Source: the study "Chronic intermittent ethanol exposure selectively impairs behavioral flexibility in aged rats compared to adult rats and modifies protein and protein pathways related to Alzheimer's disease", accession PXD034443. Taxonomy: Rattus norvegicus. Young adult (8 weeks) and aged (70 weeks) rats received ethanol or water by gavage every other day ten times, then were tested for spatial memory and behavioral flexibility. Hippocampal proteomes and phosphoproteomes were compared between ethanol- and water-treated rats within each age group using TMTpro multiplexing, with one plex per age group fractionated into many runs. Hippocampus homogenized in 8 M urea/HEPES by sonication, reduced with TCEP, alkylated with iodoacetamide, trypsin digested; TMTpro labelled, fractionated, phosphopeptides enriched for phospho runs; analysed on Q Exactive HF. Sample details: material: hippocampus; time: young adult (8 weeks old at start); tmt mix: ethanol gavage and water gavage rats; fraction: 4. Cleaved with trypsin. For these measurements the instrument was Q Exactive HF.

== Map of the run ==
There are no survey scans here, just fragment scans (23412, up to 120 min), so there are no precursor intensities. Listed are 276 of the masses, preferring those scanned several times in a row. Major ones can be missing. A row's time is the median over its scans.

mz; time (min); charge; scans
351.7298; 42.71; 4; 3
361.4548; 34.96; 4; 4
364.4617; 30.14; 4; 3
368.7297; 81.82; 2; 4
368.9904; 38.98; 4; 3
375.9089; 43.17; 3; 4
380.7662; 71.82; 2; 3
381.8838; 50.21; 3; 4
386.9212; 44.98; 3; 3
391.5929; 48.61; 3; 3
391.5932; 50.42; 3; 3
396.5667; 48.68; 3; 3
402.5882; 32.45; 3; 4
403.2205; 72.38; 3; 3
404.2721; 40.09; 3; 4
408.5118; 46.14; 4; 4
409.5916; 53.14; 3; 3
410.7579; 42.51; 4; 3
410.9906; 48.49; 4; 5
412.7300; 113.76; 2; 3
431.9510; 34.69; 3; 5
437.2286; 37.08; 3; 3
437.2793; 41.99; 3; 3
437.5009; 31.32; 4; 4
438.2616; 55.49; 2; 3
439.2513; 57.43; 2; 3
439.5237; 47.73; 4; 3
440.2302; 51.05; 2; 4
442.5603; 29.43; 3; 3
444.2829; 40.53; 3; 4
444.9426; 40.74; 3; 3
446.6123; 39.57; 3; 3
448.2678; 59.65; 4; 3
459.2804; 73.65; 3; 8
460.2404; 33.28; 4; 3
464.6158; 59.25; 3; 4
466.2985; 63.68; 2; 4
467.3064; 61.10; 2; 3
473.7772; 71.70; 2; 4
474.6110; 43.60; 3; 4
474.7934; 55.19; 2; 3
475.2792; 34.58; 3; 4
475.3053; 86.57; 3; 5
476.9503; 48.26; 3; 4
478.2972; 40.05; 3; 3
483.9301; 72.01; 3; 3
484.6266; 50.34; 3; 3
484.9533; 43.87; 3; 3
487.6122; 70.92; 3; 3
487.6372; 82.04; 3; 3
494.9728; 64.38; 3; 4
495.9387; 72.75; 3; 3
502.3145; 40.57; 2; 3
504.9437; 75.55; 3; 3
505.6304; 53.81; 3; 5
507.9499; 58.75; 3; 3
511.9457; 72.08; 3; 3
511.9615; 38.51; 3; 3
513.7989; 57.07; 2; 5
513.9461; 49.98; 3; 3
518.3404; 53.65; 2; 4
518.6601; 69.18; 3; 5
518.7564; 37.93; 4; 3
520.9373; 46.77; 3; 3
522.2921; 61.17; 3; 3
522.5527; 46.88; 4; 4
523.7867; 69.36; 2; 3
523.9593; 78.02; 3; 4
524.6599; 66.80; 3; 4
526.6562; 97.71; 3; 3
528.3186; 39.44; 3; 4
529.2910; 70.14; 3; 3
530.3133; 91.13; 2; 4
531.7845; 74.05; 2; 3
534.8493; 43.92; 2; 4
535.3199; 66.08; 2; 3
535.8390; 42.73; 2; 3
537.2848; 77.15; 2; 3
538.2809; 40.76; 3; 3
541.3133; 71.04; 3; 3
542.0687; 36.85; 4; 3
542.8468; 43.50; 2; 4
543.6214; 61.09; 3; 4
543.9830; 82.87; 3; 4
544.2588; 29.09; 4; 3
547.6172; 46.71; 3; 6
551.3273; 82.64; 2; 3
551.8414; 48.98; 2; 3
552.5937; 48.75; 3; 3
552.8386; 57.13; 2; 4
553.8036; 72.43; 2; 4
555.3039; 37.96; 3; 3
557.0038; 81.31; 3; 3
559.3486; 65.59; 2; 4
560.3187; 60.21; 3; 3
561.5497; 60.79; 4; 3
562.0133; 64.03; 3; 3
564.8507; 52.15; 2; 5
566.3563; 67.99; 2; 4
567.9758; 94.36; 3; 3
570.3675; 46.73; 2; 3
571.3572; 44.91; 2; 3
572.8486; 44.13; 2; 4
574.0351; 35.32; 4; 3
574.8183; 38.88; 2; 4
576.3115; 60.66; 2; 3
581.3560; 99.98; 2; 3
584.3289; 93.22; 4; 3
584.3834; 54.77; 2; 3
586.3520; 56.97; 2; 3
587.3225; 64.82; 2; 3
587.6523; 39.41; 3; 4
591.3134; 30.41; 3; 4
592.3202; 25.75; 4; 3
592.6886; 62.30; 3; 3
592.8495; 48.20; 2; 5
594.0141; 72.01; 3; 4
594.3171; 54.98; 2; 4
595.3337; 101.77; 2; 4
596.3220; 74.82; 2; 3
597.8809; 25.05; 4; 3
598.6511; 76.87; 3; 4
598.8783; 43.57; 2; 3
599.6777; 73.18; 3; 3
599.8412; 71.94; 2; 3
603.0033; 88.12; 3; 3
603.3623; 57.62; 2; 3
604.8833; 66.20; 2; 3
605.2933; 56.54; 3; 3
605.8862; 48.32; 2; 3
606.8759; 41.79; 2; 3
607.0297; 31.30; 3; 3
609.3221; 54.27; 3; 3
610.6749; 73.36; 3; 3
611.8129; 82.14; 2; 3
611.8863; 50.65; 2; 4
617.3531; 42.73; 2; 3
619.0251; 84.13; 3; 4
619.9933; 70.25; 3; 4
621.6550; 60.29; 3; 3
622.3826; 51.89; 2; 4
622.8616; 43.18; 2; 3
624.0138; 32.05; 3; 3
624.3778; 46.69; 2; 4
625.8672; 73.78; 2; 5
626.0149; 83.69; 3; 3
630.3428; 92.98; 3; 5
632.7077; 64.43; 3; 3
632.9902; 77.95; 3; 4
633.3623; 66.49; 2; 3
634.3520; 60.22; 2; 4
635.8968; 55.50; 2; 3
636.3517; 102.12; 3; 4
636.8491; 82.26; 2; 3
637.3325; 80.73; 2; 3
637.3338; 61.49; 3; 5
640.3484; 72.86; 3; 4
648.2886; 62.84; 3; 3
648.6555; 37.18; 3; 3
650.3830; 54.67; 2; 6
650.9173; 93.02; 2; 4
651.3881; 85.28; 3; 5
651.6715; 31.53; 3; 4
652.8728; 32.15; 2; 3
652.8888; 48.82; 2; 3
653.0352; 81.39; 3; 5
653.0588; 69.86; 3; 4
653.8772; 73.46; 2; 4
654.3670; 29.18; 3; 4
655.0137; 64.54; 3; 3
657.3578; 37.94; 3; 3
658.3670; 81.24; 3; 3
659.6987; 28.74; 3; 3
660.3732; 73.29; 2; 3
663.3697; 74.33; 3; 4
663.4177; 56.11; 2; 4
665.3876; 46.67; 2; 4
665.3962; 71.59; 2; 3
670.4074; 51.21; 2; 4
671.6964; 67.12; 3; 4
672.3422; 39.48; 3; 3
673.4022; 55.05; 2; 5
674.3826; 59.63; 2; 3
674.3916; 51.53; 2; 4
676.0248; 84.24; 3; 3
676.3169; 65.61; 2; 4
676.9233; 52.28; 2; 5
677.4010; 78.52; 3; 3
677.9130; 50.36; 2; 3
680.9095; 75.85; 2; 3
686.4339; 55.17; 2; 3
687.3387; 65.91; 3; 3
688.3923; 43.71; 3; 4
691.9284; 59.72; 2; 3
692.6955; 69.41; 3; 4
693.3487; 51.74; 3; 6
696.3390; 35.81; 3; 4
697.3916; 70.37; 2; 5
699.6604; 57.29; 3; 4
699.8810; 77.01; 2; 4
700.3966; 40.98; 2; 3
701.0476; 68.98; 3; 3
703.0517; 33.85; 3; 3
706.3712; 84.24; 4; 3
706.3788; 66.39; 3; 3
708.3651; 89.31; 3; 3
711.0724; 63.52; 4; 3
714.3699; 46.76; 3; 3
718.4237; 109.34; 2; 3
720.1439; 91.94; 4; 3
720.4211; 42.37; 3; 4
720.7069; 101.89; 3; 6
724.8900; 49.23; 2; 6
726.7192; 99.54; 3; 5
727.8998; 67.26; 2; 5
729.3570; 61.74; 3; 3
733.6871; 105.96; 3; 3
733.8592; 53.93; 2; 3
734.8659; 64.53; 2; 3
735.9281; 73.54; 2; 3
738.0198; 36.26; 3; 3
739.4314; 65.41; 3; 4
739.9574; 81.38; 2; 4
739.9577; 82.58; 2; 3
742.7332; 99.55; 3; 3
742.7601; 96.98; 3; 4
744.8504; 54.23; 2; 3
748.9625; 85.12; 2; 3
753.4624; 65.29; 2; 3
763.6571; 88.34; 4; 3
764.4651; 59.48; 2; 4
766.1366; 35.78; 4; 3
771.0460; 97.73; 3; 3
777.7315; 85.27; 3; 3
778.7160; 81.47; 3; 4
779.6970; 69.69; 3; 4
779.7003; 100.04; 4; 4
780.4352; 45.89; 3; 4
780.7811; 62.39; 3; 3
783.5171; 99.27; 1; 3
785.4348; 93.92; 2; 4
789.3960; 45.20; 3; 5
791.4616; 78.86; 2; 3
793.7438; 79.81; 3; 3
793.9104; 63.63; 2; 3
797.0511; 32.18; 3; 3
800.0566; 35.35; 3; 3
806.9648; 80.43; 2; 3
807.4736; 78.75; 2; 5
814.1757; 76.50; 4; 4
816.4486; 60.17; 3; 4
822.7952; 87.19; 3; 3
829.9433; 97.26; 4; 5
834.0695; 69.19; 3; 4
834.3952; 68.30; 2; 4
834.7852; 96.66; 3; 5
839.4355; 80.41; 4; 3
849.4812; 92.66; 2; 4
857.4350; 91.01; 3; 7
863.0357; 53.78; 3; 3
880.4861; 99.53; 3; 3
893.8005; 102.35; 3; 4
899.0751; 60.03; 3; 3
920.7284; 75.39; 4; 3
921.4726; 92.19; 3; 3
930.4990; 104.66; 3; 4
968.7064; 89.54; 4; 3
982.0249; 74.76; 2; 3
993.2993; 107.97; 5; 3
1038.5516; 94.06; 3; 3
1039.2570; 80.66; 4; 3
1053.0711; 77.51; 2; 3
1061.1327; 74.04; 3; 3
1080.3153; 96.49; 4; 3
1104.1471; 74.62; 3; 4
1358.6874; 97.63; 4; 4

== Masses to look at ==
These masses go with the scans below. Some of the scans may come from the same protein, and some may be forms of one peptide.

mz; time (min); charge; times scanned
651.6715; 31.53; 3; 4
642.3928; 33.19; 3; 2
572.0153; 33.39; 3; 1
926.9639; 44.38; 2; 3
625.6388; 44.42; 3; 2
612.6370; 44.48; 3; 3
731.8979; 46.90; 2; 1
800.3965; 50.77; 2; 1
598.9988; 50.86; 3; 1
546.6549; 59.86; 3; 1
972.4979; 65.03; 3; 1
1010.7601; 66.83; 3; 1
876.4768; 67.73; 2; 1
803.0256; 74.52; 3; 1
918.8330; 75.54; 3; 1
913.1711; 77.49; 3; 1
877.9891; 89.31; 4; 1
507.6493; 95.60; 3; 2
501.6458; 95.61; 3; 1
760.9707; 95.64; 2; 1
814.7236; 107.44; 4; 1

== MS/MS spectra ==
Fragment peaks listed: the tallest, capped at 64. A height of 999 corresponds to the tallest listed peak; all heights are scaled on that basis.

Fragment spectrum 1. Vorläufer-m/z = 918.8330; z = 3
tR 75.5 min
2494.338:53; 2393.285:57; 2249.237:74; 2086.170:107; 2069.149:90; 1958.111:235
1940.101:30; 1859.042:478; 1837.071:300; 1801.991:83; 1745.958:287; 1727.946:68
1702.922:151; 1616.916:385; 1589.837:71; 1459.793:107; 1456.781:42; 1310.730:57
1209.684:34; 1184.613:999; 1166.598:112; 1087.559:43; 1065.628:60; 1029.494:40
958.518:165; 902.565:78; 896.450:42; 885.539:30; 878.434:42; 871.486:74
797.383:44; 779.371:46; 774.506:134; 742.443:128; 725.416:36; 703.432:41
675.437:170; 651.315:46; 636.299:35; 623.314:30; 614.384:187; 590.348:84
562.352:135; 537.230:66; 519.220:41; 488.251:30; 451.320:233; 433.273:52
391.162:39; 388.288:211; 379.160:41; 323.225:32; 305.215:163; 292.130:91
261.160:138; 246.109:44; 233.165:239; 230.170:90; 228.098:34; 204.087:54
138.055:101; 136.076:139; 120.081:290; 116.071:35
Identified fragments: 451.320 (y1 +K(+304.21)), 614.384 (y2 +Y), 742.443 (y3 +Q), 871.486 (y4 +E), 958.518 (y5 +S), 1087.559 (y6 +E), 1184.613 (y7 +P), 1616.916 (y8 +K(+304.21)), 1745.958 (y9 +E), 1859.042 (y10 +L), 1958.111 (y11 +V), 2086.170 (y12 +Q), 2249.237 (y13 +Y), 2393.285 (y15 +GS), 2494.338 (y16 +T), 261.160 (b2 +FL), 797.383 (b7), 896.450 (b8 +V), 725.416 (y3-NH3), 1166.598 (y7-H2O), 1727.946 (y9-H2O), 1940.101 (y11-H2O), 2069.149 (y12-NH3), 488.251 (b5-H2O), 651.315 (b6-H2O), 779.371 (b7-H2O), 878.434 (b8-H2O), 233.165 (a2), 228.098 (int TGS-H2O), 246.109 (int TGS), 292.130 (int YQ), 379.160 (int SYQ), 562.352 (int EK(+304.21)), 675.437 (int LEK(+304.21)), 774.506 (int VLEK(+304.21)), 120.081 (immonium F), 136.076 (immonium Y), 305.215 (cleaved tag)
Peptide matches:
#1 FLTGSYQVLEK(+304.21)PESEQYK(+304.21)	99%

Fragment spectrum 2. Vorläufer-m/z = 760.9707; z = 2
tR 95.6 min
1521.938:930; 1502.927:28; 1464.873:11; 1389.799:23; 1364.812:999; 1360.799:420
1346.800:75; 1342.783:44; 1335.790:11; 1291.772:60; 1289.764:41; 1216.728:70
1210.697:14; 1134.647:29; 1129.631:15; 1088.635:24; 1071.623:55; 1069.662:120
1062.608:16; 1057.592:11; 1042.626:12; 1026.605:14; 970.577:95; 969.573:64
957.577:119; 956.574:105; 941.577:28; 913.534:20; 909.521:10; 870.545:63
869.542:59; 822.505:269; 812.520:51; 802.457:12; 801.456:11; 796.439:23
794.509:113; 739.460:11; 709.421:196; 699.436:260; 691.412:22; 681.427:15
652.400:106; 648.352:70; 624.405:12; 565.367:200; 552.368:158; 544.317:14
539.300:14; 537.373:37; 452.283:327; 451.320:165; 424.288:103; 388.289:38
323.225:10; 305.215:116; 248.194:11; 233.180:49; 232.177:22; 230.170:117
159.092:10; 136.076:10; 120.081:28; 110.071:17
Identified fragments: 451.320 (y1 +K(+304.21)), 552.368 (y2 +T), 699.436 (y3 +F), 812.520 (y4 +I), 869.542 (y5 +G), 956.574 (y6 +S), 1069.662 (y7 +I), 452.283 (b1 +(+304.21)-F), 565.367 (b2 +I), 652.400 (b3 +S), 709.421 (b4 +G), 822.505 (b5 +I), 969.573 (b6 +F), 681.427 (y3-H2O), 794.509 (y4-H2O), 691.412 (b4-H2O), 424.288 (a1), 537.373 (a2), 624.405 (a3), 941.577 (a6), 120.081 (immonium F), 305.215 (cleaved tag), 870.545 (y5 isotope), 957.577 (y6 isotope)
Peptide matches:
#1 (+304.21)-FISGIFTK(+304.21)	99%

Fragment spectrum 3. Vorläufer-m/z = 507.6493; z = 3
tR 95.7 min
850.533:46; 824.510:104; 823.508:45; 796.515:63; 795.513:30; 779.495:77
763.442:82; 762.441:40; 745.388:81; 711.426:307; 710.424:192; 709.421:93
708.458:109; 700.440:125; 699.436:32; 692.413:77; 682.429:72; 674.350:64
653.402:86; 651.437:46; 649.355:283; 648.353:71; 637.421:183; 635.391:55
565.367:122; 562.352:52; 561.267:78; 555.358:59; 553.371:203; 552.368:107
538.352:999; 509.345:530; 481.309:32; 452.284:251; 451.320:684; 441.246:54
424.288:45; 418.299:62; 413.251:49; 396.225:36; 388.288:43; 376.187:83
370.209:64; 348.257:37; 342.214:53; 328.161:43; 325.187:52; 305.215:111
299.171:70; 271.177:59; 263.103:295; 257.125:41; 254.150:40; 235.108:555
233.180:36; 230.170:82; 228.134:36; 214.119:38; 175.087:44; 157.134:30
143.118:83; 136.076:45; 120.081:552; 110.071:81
The same neutral mass as scan 2, in a different charge state and at about the same time. Recurring here: that scan's b1, b2, b4, y1, y2 and y3.
Identified fragments: 451.320 (y1 +K(+304.21)), 552.368 (y2 +T), 699.436 (y3 +F), 452.284 (b1 +(+304.21)-F), 565.367 (b2 +I), 709.421 (b4 +SG), 424.288 (a1), 120.081 (immonium F), 305.215 (cleaved tag)
Peptide matches:
#1 (+304.21)-FISGIFTK(+304.21)	99%

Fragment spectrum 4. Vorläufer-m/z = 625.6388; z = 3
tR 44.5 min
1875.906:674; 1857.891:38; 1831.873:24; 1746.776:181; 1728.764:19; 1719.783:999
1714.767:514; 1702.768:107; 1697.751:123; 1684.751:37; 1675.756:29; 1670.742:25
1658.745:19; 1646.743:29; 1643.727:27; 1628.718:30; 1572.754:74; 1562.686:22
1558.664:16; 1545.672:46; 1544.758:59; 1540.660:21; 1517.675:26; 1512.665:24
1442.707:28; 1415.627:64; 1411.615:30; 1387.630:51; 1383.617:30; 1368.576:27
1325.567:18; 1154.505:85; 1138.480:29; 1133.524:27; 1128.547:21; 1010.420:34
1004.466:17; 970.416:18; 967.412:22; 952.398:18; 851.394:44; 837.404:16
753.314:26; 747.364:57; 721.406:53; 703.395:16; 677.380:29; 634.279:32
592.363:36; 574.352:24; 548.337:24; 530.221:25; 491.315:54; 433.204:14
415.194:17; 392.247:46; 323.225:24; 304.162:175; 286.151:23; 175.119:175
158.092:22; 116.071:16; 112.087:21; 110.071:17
Identified fragments: 175.119 (y1 +R), 304.162 (y2 +E), 433.204 (y3 +E), 634.279 (y5 +SN), 747.364 (y6 +L), 1154.505 (y10), 392.247 (b1 +(+304.21)-S), 491.315 (b2 +V), 592.363 (b3 +T), 721.406 (b4 +E), 1128.547 (b8), 1442.707 (b11 +LSN), 158.092 (y1-NH3), 286.151 (y2-H2O), 415.194 (y3-H2O), 530.221 (y4-NH3), 952.398 (y8-NH3), 574.352 (b3-H2O), 703.395 (b4-H2O), 112.087 (immonium R-NH3)
Peptide matches:
#1 (+304.21)-SVTEQGAELSNEER with a sodium ion in place of a proton (+21.982 Da) (unlocalised)	90%

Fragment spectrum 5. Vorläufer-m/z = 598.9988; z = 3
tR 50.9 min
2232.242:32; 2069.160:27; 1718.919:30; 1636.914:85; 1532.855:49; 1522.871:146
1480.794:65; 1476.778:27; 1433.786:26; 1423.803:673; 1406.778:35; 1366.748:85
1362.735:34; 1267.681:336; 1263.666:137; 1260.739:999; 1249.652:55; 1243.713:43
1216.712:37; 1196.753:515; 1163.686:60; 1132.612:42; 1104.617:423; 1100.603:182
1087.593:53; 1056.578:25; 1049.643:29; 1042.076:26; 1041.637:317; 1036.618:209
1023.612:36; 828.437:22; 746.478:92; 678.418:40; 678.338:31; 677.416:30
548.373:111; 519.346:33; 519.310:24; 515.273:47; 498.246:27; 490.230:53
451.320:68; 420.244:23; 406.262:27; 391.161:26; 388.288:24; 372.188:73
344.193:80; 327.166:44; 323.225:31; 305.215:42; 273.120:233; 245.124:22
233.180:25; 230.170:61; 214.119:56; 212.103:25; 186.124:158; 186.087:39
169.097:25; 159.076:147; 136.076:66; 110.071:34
Identified fragments: 451.320 (y1 +K(+304.21)), 548.373 (y2 +P), 746.478 (y4 +PT), 1049.643 (y6 +FR), 1163.686 (y7 +N), 1260.739 (y8 +P), 1423.803 (y9 +Y), 1522.871 (y10 +V), 1636.914 (y11 +N), 159.076 (b2 +SA), 273.120 (b3 +N), 372.188 (b4 +V), 1243.713 (y8-NH3), 1406.778 (y9-NH3), 245.124 (a3), 344.193 (a4), 186.087 (int AN), 186.124 (int NV-CO), 212.103 (int PN), 214.119 (int NV), 515.273 (int PNFR), 136.076 (immonium Y), 305.215 (cleaved tag)
Peptide matches:
#1 SANVYPNFRPTPK(+304.21)	99%

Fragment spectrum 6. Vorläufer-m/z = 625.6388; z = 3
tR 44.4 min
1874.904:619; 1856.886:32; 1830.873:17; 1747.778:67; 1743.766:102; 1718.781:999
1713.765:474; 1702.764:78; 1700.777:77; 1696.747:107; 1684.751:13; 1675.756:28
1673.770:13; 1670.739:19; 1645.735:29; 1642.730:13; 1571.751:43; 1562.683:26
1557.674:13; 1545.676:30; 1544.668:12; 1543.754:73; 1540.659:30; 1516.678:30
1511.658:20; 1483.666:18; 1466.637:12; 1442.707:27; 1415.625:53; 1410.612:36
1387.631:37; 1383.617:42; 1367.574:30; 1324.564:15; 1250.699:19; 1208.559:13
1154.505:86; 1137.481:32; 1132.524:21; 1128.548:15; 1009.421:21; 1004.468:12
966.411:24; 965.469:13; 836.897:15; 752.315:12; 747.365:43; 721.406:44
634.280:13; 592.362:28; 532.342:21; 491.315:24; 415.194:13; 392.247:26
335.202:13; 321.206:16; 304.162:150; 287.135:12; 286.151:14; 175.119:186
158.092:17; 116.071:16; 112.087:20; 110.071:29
The same precursor as scan 4 and at about the same time. A modification may sit on another residue here, which would move the fragments between the two sites. Recurring here: that scan's b2, b3, b8, b11, y1, y2, y5 and y6.
Identified fragments: 175.119 (y1 +R), 304.162 (y2 +E), 634.280 (y5 +SNE), 747.365 (y6 +L), 1004.468 (y9 +GAE), 1132.524 (y10 +Q), 1483.666 (y13 +VTE(+21.98)), 392.247 (b1 +(+304.21)-S), 491.315 (b2 +V), 592.362 (b3 +T), 1128.548 (b8), 1442.707 (b11 +LSN), 1571.751 (b12 +E), 158.092 (y1-NH3), 286.151 (y2-H2O), 287.135 (y2-NH3), 415.194 (y3-H2O), 1367.574 (y12-NH3), 1466.637 (y13-NH3), 1543.754 (a12), 1874.904 (precursor), 112.087 (immonium R-NH3)
Peptide matches:
#1 (+304.21)-SVTEQGAELSNEER, carrying a sodium ion in place of a proton (+21.982 Da) at an undetermined site	90%

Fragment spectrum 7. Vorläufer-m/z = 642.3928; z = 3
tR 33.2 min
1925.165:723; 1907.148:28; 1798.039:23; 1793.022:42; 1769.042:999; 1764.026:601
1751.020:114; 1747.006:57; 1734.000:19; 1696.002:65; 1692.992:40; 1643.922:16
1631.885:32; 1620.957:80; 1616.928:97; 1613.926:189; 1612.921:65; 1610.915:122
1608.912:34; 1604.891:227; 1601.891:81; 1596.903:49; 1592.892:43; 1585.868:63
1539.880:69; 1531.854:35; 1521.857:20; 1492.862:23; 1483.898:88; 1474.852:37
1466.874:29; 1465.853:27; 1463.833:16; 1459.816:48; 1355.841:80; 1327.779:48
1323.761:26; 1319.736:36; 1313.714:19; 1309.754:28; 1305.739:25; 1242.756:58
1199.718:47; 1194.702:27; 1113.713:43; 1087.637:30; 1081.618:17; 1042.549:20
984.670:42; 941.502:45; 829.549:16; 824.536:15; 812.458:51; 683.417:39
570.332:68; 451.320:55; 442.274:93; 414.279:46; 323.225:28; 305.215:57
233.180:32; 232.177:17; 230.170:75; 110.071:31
Identified fragments: 451.320 (y1 +K(+304.21)), 984.670 (y3 +TK(+304.21)), 1113.713 (y4 +E), 1242.756 (y5 +E), 1355.841 (y6 +L), 1483.898 (y7 +Q), 442.274 (b1 +(+304.21)-H), 570.332 (b2 +Q), 683.417 (b3 +L), 812.458 (b4 +E), 941.502 (b5 +E), 1042.549 (b6 +T), 1474.852 (b7 +K(+304.21)), 1466.874 (y7-NH3), 414.279 (a1), 1925.165 (precursor), 110.071 (immonium H), 305.215 (cleaved tag)
Peptide matches:
#1 (+304.21)-HQLEETK(+304.21)K(+304.21)	99%

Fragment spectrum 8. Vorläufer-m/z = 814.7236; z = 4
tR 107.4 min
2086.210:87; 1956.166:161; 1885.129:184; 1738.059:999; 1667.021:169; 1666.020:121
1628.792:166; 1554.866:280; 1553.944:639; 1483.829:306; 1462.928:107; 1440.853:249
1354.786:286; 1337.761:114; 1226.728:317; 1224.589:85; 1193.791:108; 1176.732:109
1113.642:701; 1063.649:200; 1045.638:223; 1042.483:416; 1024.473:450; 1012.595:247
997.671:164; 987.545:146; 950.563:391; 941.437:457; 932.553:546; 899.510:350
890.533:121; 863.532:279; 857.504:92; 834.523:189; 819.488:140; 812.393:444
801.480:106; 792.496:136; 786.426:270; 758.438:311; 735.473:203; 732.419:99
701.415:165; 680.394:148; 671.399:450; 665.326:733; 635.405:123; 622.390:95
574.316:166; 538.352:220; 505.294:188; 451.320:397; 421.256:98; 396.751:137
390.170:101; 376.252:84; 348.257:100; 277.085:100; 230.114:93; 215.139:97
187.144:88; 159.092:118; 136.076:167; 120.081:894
Identified fragments: 451.320 (y1 +K(+304.21)), 538.352 (y2 +S), 701.415 (y3 +Y), 758.438 (y4 +G), 857.504 (y5 +V), 997.671 (b3 +(+304.21)-FK(+304.21)I), 1193.791 (b5 +PV), 1440.853 (b7 +SC(+57.02)), 1553.944 (b8 +L), 1667.021 (b9 +I), 1738.059 (b10 +A), 1885.129 (b11 +F), 1956.166 (b12 +A), 899.510 (y14-NH3^2+), 120.081 (immonium F), 136.076 (immonium Y)
Peptide matches:
#1 (+304.21)-FK(+304.21)IPVSC(+57.02)LIAFAEALEVGYSK(+304.21) picked at isotope +1	99%

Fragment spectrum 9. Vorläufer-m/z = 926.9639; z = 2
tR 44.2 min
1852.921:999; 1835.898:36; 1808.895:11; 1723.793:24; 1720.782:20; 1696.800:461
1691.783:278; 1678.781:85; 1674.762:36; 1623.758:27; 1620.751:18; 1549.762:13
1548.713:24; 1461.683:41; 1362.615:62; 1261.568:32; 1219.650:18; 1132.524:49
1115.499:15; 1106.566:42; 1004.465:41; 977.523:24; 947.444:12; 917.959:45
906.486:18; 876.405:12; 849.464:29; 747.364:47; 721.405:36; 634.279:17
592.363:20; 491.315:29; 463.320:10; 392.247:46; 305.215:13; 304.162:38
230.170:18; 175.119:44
Compared with scan 4, the neutral mass is about 21.98 Da lighter. The peaks in common include that scan's b1, b2, b3, b4, y1, y2, y5 and y6. Shifted by that mass: that scan's b8 to 1106.566, y10 to 1132.524.
Identified fragments: 175.119 (y1 +R), 304.162 (y2 +E), 634.279 (y5 +SNE), 747.364 (y6 +L), 876.405 (y7 +E), 947.444 (y8 +A), 1004.465 (y9 +G), 1132.524 (y10 +Q), 1261.568 (y11 +E), 1362.615 (y12 +T), 1461.683 (y13 +V), 392.247 (b1 +(+304.21)-S), 491.315 (b2 +V), 592.363 (b3 +T), 721.405 (b4 +E), 849.464 (b5 +Q), 906.486 (b6 +G), 977.523 (b7 +A), 1106.566 (b8 +E), 1219.650 (b9 +L), 1549.762 (b12 +SNE), 1115.499 (y10-NH3), 463.320 (a2), 917.959 (precursor-H2O^2+), 1852.921 (precursor), 305.215 (cleaved tag)
Peptide matches:
#1 (+304.21)-SVTEQGAELSNEER	99%

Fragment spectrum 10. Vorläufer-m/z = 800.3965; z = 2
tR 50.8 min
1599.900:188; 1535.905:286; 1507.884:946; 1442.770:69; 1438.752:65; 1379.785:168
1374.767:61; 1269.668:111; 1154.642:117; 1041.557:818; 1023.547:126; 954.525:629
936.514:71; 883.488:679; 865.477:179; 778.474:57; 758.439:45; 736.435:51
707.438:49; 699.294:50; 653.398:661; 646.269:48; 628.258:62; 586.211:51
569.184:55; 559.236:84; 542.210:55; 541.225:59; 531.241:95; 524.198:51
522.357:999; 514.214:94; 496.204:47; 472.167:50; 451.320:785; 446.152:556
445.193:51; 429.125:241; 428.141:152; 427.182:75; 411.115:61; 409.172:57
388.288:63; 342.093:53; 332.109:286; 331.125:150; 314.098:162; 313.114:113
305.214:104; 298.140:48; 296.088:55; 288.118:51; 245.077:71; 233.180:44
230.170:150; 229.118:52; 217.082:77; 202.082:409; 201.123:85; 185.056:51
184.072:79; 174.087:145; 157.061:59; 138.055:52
Identified fragments: 451.320 (y1 +K(+304.21)), 522.357 (y2 +A), 653.398 (y3 +M), 883.488 (y5 +ET), 954.525 (y6 +A), 1041.557 (y7 +S), 1154.642 (y8 +L), 1269.668 (y9 +D), 202.082 (b2 +NS), 331.125 (b3 +E), 446.152 (b4 +D), 559.236 (b5 +L), 646.269 (b6 +S), 736.435 (y4-H2O), 865.477 (y5-H2O), 936.514 (y6-H2O), 1023.547 (y7-H2O), 184.072 (b2-H2O), 185.056 (b2-NH3), 313.114 (b3-H2O), 314.098 (b3-NH3), 428.141 (b4-H2O), 429.125 (b4-NH3), 541.225 (b5-H2O), 542.210 (b5-NH3), 628.258 (b6-H2O), 699.294 (b7-H2O), 174.087 (a2), 531.241 (a5), 201.123 (int LS), 217.082 (int SE), 229.118 (int DL), 245.077 (int ED), 288.118 (int SAE), 332.109 (int SED), 445.193 (int SEDL), 305.214 (cleaved tag)
Peptide matches:
#1 NSEDLSAETMAK(+304.21)	99%

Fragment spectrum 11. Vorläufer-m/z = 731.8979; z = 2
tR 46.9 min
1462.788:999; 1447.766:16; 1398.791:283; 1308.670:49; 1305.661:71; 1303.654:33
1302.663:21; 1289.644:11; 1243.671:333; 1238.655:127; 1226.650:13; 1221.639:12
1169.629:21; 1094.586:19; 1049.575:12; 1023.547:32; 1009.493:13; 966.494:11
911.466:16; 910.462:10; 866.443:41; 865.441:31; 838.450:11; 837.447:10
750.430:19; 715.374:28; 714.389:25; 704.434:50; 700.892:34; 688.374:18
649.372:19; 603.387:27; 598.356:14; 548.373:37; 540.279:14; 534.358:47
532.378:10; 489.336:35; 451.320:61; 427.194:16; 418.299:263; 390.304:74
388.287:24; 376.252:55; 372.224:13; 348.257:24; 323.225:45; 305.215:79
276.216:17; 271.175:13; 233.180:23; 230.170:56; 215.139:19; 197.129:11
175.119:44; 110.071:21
Identified fragments: 451.320 (y1 +K(+304.21)), 598.356 (y2 +M(+15.99)), 376.252 (b1 +(+304.21)-A), 489.336 (b2 +L), 649.372 (b3 +C(+57.02)), 865.441 (b5 +TD), 534.358 (y2-CH4SO), 750.430 (y4-CH4SO), 910.462 (y5-CH4SO), 1023.547 (y6-CH4SO), 348.257 (a1), 837.447 (a5), 1462.788 (precursor), 305.215 (cleaved tag), 838.450 (a5 isotope)
Peptide matches:
#1 (+304.21)-ALC(+57.02)TDM(+15.99)K(+304.21)	90%

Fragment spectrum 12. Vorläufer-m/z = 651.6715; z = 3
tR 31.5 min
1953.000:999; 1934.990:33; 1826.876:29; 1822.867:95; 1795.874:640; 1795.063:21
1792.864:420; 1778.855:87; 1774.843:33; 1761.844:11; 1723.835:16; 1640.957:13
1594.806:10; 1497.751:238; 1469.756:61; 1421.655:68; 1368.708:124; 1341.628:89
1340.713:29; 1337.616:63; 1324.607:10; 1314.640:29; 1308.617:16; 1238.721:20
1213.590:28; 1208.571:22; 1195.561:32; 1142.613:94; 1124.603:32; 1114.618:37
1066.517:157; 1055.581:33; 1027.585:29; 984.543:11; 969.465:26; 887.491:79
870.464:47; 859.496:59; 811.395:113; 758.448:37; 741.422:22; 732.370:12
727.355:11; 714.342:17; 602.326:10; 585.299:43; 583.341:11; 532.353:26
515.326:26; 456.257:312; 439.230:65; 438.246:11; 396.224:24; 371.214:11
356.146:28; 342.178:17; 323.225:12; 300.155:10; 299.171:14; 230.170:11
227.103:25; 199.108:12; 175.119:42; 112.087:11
Identified fragments: 175.119 (y1 +R), 456.257 (y4 +PPS), 585.299 (y5 +E), 714.342 (y6 +E), 811.395 (y7 +P), 969.465 (y9 +AS), 1066.517 (y10 +P), 1195.561 (y11 +E), 1324.607 (y12 +E), 1421.655 (y13 +P), 532.353 (b2 +(+304.21)-AR), 758.448 (b4 +PE), 887.491 (b5 +E), 984.543 (b6 +P), 1055.581 (b7 +A), 1142.613 (b8 +S), 1368.708 (b10 +PE), 1497.751 (b11 +E), 1594.806 (b12 +P), 342.178 (y3-NH3), 438.246 (y4-H2O), 439.230 (y4-NH3), 515.326 (b2-NH3), 741.422 (b4-NH3), 371.214 (b4-NH3^2+), 870.464 (b5-NH3), 1124.603 (b8-H2O), 859.496 (a5), 1027.585 (a7), 1114.618 (a8), 1340.713 (a10), 1469.756 (a11), 1953.000 (precursor), 356.146 (int PEE), 112.087 (immonium R-NH3)
Peptide matches:
#1 (+304.21)-ARPEEPASPEEPPSR	99%

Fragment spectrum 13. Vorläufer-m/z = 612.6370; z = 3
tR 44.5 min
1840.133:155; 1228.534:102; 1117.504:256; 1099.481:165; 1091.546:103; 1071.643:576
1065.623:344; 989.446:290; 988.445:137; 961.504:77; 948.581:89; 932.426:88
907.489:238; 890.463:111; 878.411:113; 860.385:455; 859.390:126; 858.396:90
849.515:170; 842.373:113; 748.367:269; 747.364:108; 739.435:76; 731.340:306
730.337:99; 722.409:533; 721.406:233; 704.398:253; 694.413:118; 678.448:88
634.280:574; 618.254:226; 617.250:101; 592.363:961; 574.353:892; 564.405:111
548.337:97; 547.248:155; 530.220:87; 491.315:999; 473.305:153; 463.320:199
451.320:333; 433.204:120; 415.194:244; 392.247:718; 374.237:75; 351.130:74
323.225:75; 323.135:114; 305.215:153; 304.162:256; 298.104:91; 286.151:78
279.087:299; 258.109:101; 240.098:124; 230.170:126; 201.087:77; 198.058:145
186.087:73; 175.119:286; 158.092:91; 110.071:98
Identified fragments: none made
Peptide matches: unknown

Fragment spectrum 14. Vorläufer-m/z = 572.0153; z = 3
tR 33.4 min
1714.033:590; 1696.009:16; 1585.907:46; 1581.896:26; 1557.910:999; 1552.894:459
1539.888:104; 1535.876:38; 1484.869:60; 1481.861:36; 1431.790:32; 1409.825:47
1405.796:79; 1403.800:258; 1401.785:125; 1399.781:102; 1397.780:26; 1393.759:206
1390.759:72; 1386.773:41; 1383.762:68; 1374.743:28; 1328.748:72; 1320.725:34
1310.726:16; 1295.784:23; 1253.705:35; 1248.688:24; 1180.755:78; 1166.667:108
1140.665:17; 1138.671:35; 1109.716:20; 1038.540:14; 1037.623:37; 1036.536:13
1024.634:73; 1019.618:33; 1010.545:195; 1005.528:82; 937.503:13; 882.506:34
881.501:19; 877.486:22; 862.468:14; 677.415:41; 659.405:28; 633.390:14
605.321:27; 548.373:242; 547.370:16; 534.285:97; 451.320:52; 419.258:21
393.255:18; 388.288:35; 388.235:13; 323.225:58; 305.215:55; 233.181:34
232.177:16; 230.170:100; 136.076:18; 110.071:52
Identified fragments: 451.320 (y1 +K(+304.21)), 548.373 (y2 +P), 677.415 (y3 +E), 1109.716 (y4 +K(+304.21)), 1180.755 (y5 +A), 1295.784 (y6 +D), 419.258 (b1 +(+304.21)-N), 534.285 (b2 +D), 605.321 (b3 +A), 1037.623 (b4 +K(+304.21)), 1166.667 (b5 +E), 659.405 (y3-H2O), 1019.618 (b4-H2O), 1138.671 (a5), 1714.033 (precursor), 305.215 (cleaved tag)
Peptide matches:
#1 (+304.21)-NDAK(+304.21)EPK(+304.21)	90%

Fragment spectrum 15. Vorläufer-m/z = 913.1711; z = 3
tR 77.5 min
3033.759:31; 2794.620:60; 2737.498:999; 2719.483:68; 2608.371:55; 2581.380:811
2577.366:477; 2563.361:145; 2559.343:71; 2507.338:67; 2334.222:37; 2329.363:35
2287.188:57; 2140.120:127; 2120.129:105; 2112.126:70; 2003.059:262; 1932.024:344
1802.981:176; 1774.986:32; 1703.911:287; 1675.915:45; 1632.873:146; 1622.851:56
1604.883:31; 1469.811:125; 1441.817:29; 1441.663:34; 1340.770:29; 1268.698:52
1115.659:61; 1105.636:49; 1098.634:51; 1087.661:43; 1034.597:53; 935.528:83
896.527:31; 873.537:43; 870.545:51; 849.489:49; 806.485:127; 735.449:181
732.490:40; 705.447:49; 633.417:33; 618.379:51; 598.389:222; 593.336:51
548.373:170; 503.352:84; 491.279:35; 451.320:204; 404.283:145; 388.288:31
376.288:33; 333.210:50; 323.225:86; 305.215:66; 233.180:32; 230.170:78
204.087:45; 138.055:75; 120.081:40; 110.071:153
Identified fragments: 451.320 (y1 +K(+304.21)), 598.389 (y2 +F), 735.449 (y3 +H), 806.485 (y4 +A), 935.528 (y5 +E), 1034.597 (y6 +V), 1105.636 (y7 +A), 1268.698 (y8 +Y), 1622.851 (y11 +PQE), 2120.129 (y15), 2334.222 (y17 +VD), 404.283 (b1 +(+304.21)-V), 503.352 (b2 +V), 618.379 (b3 +D), 1115.659 (b7), 1340.770 (b9 +PQ), 1469.811 (b10 +E), 1632.873 (b11 +Y), 1703.911 (b12 +A), 1802.981 (b13 +V), 1932.024 (b14 +E), 2003.059 (b15 +A), 2140.120 (b16 +H), 2287.188 (b17 +F), 1098.634 (b7-NH3), 376.288 (a1), 1087.661 (a7), 1441.817 (a10), 1604.883 (a11), 1675.915 (a12), 1774.986 (a13), 2112.126 (a16), 2737.498 (precursor), 110.071 (immonium H), 120.081 (immonium F), 305.215 (cleaved tag)
Peptide matches:
#1 (+304.21)-VVDRPMLPQEYAVEAHFK(+304.21)	99%

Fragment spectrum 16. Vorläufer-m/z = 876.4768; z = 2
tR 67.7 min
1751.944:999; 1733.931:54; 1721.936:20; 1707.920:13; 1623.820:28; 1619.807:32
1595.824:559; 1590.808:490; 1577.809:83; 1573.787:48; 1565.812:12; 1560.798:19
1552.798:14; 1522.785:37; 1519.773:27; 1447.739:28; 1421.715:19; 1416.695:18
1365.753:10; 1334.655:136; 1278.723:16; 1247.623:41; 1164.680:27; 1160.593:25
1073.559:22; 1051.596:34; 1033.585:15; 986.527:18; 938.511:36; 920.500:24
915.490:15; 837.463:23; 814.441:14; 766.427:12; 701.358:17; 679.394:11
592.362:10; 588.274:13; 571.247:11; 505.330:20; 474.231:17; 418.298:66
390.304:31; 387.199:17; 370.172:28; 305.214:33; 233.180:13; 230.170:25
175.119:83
Identified fragments: 175.119 (y1 +R), 387.199 (y3 +PD), 474.231 (y4 +S), 588.274 (y5 +N), 701.358 (y6 +L), 814.441 (y7 +L), 915.490 (y8 +T), 986.527 (y9 +A), 1073.559 (y10 +S), 1160.593 (y11 +S), 1247.623 (y12 +S), 1334.655 (y13 +S), 418.298 (b1 +(+304.21)-L), 505.330 (b2 +S), 592.362 (b3 +S), 679.394 (b4 +S), 766.427 (b5 +S), 837.463 (b6 +A), 938.511 (b7 +T), 1051.596 (b8 +L), 1164.680 (b9 +L), 1278.723 (b10 +N), 1365.753 (b11 +S), 370.172 (y3-NH3), 571.247 (y5-NH3), 920.500 (b7-H2O), 1033.585 (b8-H2O), 1560.798 (b13-NH3), 390.304 (a1), 1751.944 (precursor), 305.214 (cleaved tag)
Peptide matches:
#1 (+304.21)-LSSSSATLLNSPDR	99%

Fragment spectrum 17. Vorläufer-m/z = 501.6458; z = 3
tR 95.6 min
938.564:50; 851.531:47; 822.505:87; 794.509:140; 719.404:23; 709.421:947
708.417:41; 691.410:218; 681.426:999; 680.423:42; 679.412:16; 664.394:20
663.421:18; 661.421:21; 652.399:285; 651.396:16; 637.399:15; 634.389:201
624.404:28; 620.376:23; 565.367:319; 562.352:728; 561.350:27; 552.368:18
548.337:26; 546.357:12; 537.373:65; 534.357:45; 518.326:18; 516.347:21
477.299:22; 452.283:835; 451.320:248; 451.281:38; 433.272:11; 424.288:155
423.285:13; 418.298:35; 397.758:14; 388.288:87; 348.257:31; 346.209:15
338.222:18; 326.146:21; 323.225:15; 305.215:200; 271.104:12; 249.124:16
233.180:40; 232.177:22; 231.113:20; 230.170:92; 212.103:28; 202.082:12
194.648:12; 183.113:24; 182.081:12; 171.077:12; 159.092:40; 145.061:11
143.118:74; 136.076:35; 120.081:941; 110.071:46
Compared with scan 3, this peptide measures about 18.01 Da lighter. The peaks in common include scan 3's b1, b2, b4 and y1. Moved by the same mass: scan 3's y2 to 534.357, y3 to 681.426.
Identified fragments: 451.320 (y1 +K(+304.21)), 534.357 (y2 +T(-18.01)), 681.426 (y3 +F), 794.509 (y4 +I), 397.758 (y4^2+), 851.531 (y5 +G), 938.564 (y6 +S), 452.283 (b1 +(+304.21)-F), 565.367 (b2 +I), 652.399 (b3 +S), 709.421 (b4 +G), 822.505 (b5 +I), 516.347 (y2-H2O), 663.421 (y3-H2O), 664.394 (y3-NH3), 634.389 (b3-H2O), 691.410 (b4-H2O), 424.288 (a1), 537.373 (a2), 624.404 (a3), 145.061 (int SG), 231.113 (int FT(-18.01)), 120.081 (immonium F), 305.215 (cleaved tag)
Peptide matches:
#1 (+304.21)-FISGIFT(-18.01)K(+304.21)	90%

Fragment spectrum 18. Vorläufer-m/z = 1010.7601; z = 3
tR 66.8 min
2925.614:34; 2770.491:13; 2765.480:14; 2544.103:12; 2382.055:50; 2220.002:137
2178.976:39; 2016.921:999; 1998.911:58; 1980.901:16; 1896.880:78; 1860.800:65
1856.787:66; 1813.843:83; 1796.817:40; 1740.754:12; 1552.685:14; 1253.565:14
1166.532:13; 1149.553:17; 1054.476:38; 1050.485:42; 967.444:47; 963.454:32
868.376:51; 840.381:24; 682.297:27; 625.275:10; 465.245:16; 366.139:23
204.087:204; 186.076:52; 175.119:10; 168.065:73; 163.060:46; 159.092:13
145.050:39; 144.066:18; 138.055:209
Identified fragments: 175.119 (y1 +R), 465.245 (b1 +(+304.21)-C(+57.02)), 625.275 (b2 +C(+57.02)), 682.297 (b3 +G), 868.376 (b4 +W), 967.444 (b5 +V), 1054.476 (b6 +S), 840.381 (a4), 138.055 (HexNAc fragment), 144.066 (HexNAc fragment), 168.065 (HexNAc-2H2O), 186.076 (HexNAc-H2O), 204.087 (HexNAc), 366.139 (HexHexNAc), 1813.843 (Y0), 2016.921 (Y1), 2220.002 (Y2), 2382.055 (Y3), 2544.103 (Y4), 159.092 (immonium W)
Peptide matches:
#1 (+304.21)-C(+57.02)C(+57.02)GWVSPSN(+1216.42)WTR	90%

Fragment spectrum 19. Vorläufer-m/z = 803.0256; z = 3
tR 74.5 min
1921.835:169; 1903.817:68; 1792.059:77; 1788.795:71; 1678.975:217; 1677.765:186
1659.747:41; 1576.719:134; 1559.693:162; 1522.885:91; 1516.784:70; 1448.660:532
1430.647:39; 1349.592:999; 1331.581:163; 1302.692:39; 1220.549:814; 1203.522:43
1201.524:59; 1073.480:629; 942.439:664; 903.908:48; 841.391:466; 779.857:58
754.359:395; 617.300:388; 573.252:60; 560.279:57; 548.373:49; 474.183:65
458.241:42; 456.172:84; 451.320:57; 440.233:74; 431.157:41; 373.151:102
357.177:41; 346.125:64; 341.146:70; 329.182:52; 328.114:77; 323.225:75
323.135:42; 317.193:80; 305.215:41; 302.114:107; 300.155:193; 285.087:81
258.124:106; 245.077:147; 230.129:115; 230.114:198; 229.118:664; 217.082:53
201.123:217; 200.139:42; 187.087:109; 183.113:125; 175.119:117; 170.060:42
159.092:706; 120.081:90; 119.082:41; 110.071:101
Identified fragments: 175.119 (y1 +R), 317.193 (y3 +AA), 560.279 (y5 +NE), 617.300 (y6 +G), 754.359 (y7 +H), 841.391 (y8 +S), 942.439 (y9 +T), 1073.480 (y10 +M), 1220.549 (y11 +F), 1349.592 (y12 +E), 1448.660 (y13 +V), 1576.719 (y14 +Q), 1677.765 (y15 +T), 903.908 (y16^2+ +E), 1921.835 (y17 +D), 229.118 (b2 +LD), 300.155 (b3 +A), 1203.522 (y11-NH3), 1331.581 (y12-H2O), 1430.647 (y13-H2O), 1559.693 (y14-NH3), 779.857 (y14-H2O^2+), 1659.747 (y15-H2O), 1788.795 (y16-H2O), 1903.817 (y17-H2O), 201.123 (a2), 217.082 (int DE-CO), 230.114 (int TQ), 230.129 (int AW-CO), 245.077 (int DE), 258.124 (int AW), 302.114 (int WD), 328.114 (int DET-H2O), 329.182 (int TQV), 346.125 (int DET), 357.177 (int QVE), 373.151 (int DAW), 431.157 (int WDE), 474.183 (int DETQ), 110.071 (immonium H), 120.081 (immonium F), 159.092 (immonium W)
Peptide matches:
#1 LDAWDETQVEFMTSHGNEAAR	99%

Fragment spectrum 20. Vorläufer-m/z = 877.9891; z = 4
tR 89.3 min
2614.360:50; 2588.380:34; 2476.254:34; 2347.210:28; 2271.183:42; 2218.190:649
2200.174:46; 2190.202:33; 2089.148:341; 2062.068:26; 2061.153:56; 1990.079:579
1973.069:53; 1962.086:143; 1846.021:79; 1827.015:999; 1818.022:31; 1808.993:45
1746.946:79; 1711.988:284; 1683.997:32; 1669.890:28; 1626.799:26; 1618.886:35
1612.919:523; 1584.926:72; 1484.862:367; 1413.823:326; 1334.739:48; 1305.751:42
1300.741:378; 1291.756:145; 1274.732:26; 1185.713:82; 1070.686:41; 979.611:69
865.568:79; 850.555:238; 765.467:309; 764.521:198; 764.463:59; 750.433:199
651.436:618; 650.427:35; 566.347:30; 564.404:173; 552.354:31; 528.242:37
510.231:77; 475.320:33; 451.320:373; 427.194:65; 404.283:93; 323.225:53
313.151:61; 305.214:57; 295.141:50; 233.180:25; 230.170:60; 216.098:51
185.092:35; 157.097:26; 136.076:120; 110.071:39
Identified fragments: 451.320 (y1 +K(+304.21)), 564.404 (y2 +L), 651.436 (y3 +S), 764.521 (y4 +I), 865.568 (y5 +T), 979.611 (y6 +N), 1291.756 (y9 +PSQ), 475.320 (b2 +(+304.21)-GI), 1070.686 (b4 +YK(+304.21)), 1185.713 (b5 +D), 1300.741 (b6 +D), 1413.823 (b7 +I), 1484.862 (b8 +A), 1612.919 (b9 +Q), 1711.988 (b10 +V), 1827.015 (b11 +D), 1990.079 (b12 +Y), 2089.148 (b13 +V), 2218.190 (b14 +E), 1274.732 (y9-NH3), 1808.993 (b11-H2O), 1973.069 (b12-NH3), 2200.174 (b14-H2O), 1584.926 (a9), 1683.997 (a10), 1962.086 (a12), 2061.153 (a13), 2190.202 (a14), 157.097 (int PS-CO), 185.092 (int PS), 216.098 (int SQ), 295.141 (int PSQ-H2O), 313.151 (int PSQ), 427.194 (int PSQN), 528.242 (int PSQNT), 136.076 (immonium Y), 305.214 (cleaved tag)
Peptide matches:
#1 (+304.21)-GIYK(+304.21)DDIAQVDYVEPSQNTISLK(+304.21)	99%

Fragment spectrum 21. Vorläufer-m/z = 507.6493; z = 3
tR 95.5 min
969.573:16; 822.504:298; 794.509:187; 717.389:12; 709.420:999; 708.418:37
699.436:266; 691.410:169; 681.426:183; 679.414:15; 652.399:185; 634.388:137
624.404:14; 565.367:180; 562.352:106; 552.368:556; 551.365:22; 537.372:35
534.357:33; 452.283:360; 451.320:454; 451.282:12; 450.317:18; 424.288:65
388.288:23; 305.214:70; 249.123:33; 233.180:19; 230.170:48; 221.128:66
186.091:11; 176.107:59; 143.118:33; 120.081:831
The same precursor as scan 3 and at about the same time. Shared peaks include that scan's b1, b2, b4, y1, y2 and y3.
Identified fragments: 451.320 (y1 +K(+304.21)), 552.368 (y2 +T), 699.436 (y3 +F), 452.283 (b1 +(+304.21)-F), 565.367 (b2 +I), 652.399 (b3 +S), 709.420 (b4 +G), 822.504 (b5 +I), 969.573 (b6 +F), 534.357 (y2-H2O), 681.426 (y3-H2O), 794.509 (y4-H2O), 634.388 (b3-H2O), 691.410 (b4-H2O), 424.288 (a1), 537.372 (a2), 624.404 (a3), 221.128 (int FT-CO), 249.123 (int FT), 120.081 (immonium F), 305.214 (cleaved tag)
Peptide matches:
#1 (+304.21)-FISGIFTK(+304.21)	99%

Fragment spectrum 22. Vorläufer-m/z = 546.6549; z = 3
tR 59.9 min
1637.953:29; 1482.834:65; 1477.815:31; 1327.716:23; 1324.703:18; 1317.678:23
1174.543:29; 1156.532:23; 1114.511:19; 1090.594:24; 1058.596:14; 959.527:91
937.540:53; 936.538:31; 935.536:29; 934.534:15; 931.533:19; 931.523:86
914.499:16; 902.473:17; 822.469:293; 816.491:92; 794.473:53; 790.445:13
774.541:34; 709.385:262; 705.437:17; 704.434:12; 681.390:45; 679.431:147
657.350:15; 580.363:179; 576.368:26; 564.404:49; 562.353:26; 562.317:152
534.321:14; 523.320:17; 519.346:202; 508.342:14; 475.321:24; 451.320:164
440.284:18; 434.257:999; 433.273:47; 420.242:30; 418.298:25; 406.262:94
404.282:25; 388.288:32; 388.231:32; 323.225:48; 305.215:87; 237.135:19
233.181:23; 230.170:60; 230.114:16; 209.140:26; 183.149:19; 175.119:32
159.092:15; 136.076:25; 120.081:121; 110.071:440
Identified fragments: 451.320 (y1 +K(+304.21)), 580.363 (y2 +E), 679.431 (y3 +V), 816.491 (y4 +H), 433.273 (b1 +(+304.21)-Q), 562.317 (b2 +E), 709.385 (b3 +F), 822.469 (b4 +L), 959.527 (b5 +H), 1058.596 (b6 +V), 562.353 (y2-H2O), 534.321 (a2), 681.390 (a3), 794.473 (a4), 931.533 (a5), 1637.953 (precursor), 209.140 (int HV-CO), 237.135 (int HV), 110.071 (immonium H), 120.081 (immonium F), 305.215 (cleaved tag)
Peptide matches:
#1 (+304.21)-QEFLHVEK(+304.21)	99%

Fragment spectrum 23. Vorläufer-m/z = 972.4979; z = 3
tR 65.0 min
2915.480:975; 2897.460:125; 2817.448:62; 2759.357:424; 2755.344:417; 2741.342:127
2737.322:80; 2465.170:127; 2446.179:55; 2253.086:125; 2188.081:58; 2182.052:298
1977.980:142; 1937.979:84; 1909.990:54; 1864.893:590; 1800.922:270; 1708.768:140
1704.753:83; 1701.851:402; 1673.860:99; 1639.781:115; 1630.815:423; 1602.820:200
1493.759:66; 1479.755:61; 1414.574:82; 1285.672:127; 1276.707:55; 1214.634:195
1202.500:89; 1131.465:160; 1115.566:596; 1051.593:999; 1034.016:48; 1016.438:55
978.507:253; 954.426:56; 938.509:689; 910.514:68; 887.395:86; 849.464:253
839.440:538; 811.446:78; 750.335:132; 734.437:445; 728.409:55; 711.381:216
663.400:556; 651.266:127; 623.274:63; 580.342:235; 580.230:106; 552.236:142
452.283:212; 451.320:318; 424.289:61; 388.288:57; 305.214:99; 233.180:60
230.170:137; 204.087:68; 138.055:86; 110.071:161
Identified fragments: 451.320 (y1 +K(+304.21)), 663.400 (y3 +PD), 734.437 (y4 +A), 849.464 (y5 +D), 978.507 (y6 +E), 1115.566 (y7 +H), 1214.634 (y8 +V), 1285.672 (y9 +A), 1479.755 (y11 +GH), 1639.781 (y12 +C(+57.02)), 1864.893 (y14 +PQ), 1977.980 (y15 +L), 452.283 (b1 +(+304.21)-F), 580.342 (b2 +Q), 711.381 (b3 +M), 839.440 (b4 +Q), 938.509 (b5 +V), 1051.593 (b6 +L), 1276.707 (b8 +PQ), 1493.759 (b10 +C(+57.02)G), 1630.815 (b11 +H), 1701.851 (b12 +A), 1800.922 (b13 +V), 1937.979 (b14 +H), 1034.016 (b15^2+ +E), 2182.052 (b16 +D), 2253.086 (b17 +A), 2465.170 (b19 +PD), 2188.081 (y17-NH3), 2446.179 (y19-H2O), 424.289 (a1), 811.446 (a4), 910.514 (a5), 1602.820 (a11), 1673.860 (a12), 1909.990 (a14), 2915.480 (precursor), 580.230 (int PQC(+57.02)GH), 651.266 (int PQC(+57.02)GHA), 110.071 (immonium H), 305.214 (cleaved tag)
Peptide matches:
#1 (+304.21)-FQMQVLPQC(+57.02)GHAVHEDAPDK(+304.21)	99%

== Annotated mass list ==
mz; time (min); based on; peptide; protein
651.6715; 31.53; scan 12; (+304.21)-ARPEEPASPEEPPSR; Kbtbd11
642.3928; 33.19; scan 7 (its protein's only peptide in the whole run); (+304.21)-HQLEETK(+304.21)K(+304.21); Osbp (rests on one peptide)
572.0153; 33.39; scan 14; (+304.21)-NDAK(+304.21)EPK(+304.21); Centaurin alpha (Q63629)
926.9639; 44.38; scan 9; (+304.21)-SVTEQGAELSNEER; Ywhaz
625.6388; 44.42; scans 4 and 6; (+304.21)-SVTEQGAELSNEER with a sodium ion in place of a proton (+21.982 Da) (unlocalised); Ywhaz
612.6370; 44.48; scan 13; unknown; -
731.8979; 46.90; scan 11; (+304.21)-ALC(+57.02)TDM(+15.99)K(+304.21); Agap2
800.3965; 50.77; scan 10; NSEDLSAETMAK(+304.21); Ppme1
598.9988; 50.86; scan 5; SANVYPNFRPTPK(+304.21); Ndufb4
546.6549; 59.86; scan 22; (+304.21)-QEFLHVEK(+304.21); Centaurin alpha (Q63629)
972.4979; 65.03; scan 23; (+304.21)-FQMQVLPQC(+57.02)GHAVHEDAPDK(+304.21); Ppme1
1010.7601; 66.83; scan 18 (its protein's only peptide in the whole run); (+304.21)-C(+57.02)C(+57.02)GWVSPSN(+1216.42)WTR; Cd82 (rests on one peptide)
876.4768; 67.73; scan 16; (+304.21)-LSSSSATLLNSPDR; Map7
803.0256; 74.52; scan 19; LDAWDETQVEFMTSHGNEAAR; Centaurin alpha (Q63629)
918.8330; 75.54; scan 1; FLTGSYQVLEK(+304.21)PESEQYK(+304.21); Agap2
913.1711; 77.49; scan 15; (+304.21)-VVDRPMLPQEYAVEAHFK(+304.21); Centaurin alpha (Q63629)
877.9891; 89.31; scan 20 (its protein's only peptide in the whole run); (+304.21)-GIYK(+304.21)DDIAQVDYVEPSQNTISLK(+304.21); Supt5h (rests on one peptide)
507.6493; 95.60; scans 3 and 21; (+304.21)-FISGIFTK(+304.21); Agap2
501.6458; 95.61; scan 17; (+304.21)-FISGIFT(-18.01)K(+304.21); Agap2
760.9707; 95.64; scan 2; (+304.21)-FISGIFTK(+304.21); Agap2
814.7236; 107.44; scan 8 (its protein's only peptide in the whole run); (+304.21)-FK(+304.21)IPVSC(+57.02)LIAFAEALEVGYSK(+304.21) picked at isotope +1; Pde1a (rests on one peptide)

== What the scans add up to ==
- Scans 1, 2, 3, 11, 17 and 21: 3 peptides of Arf-GAP with GTPase, ANK repeat and PH domain-containing protein 2 (Agap2, Q8CGU4). These scans cover residues 341-348, 420-437 and 528-534 of its 1186 residues.
- Scans 10 and 23: 2 peptides of Protein phosphatase methylesterase 1 (Ppme1, Q4FZT2). These scans cover residues 122-133 and 339-358 of its 386 residues.
- Scans 14, 15, 19 and 22: 4 peptides of Centaurin alpha (Q63629). These scans cover residues 62-82, 116-123, 168-174 and 356-373 of its 419 residues.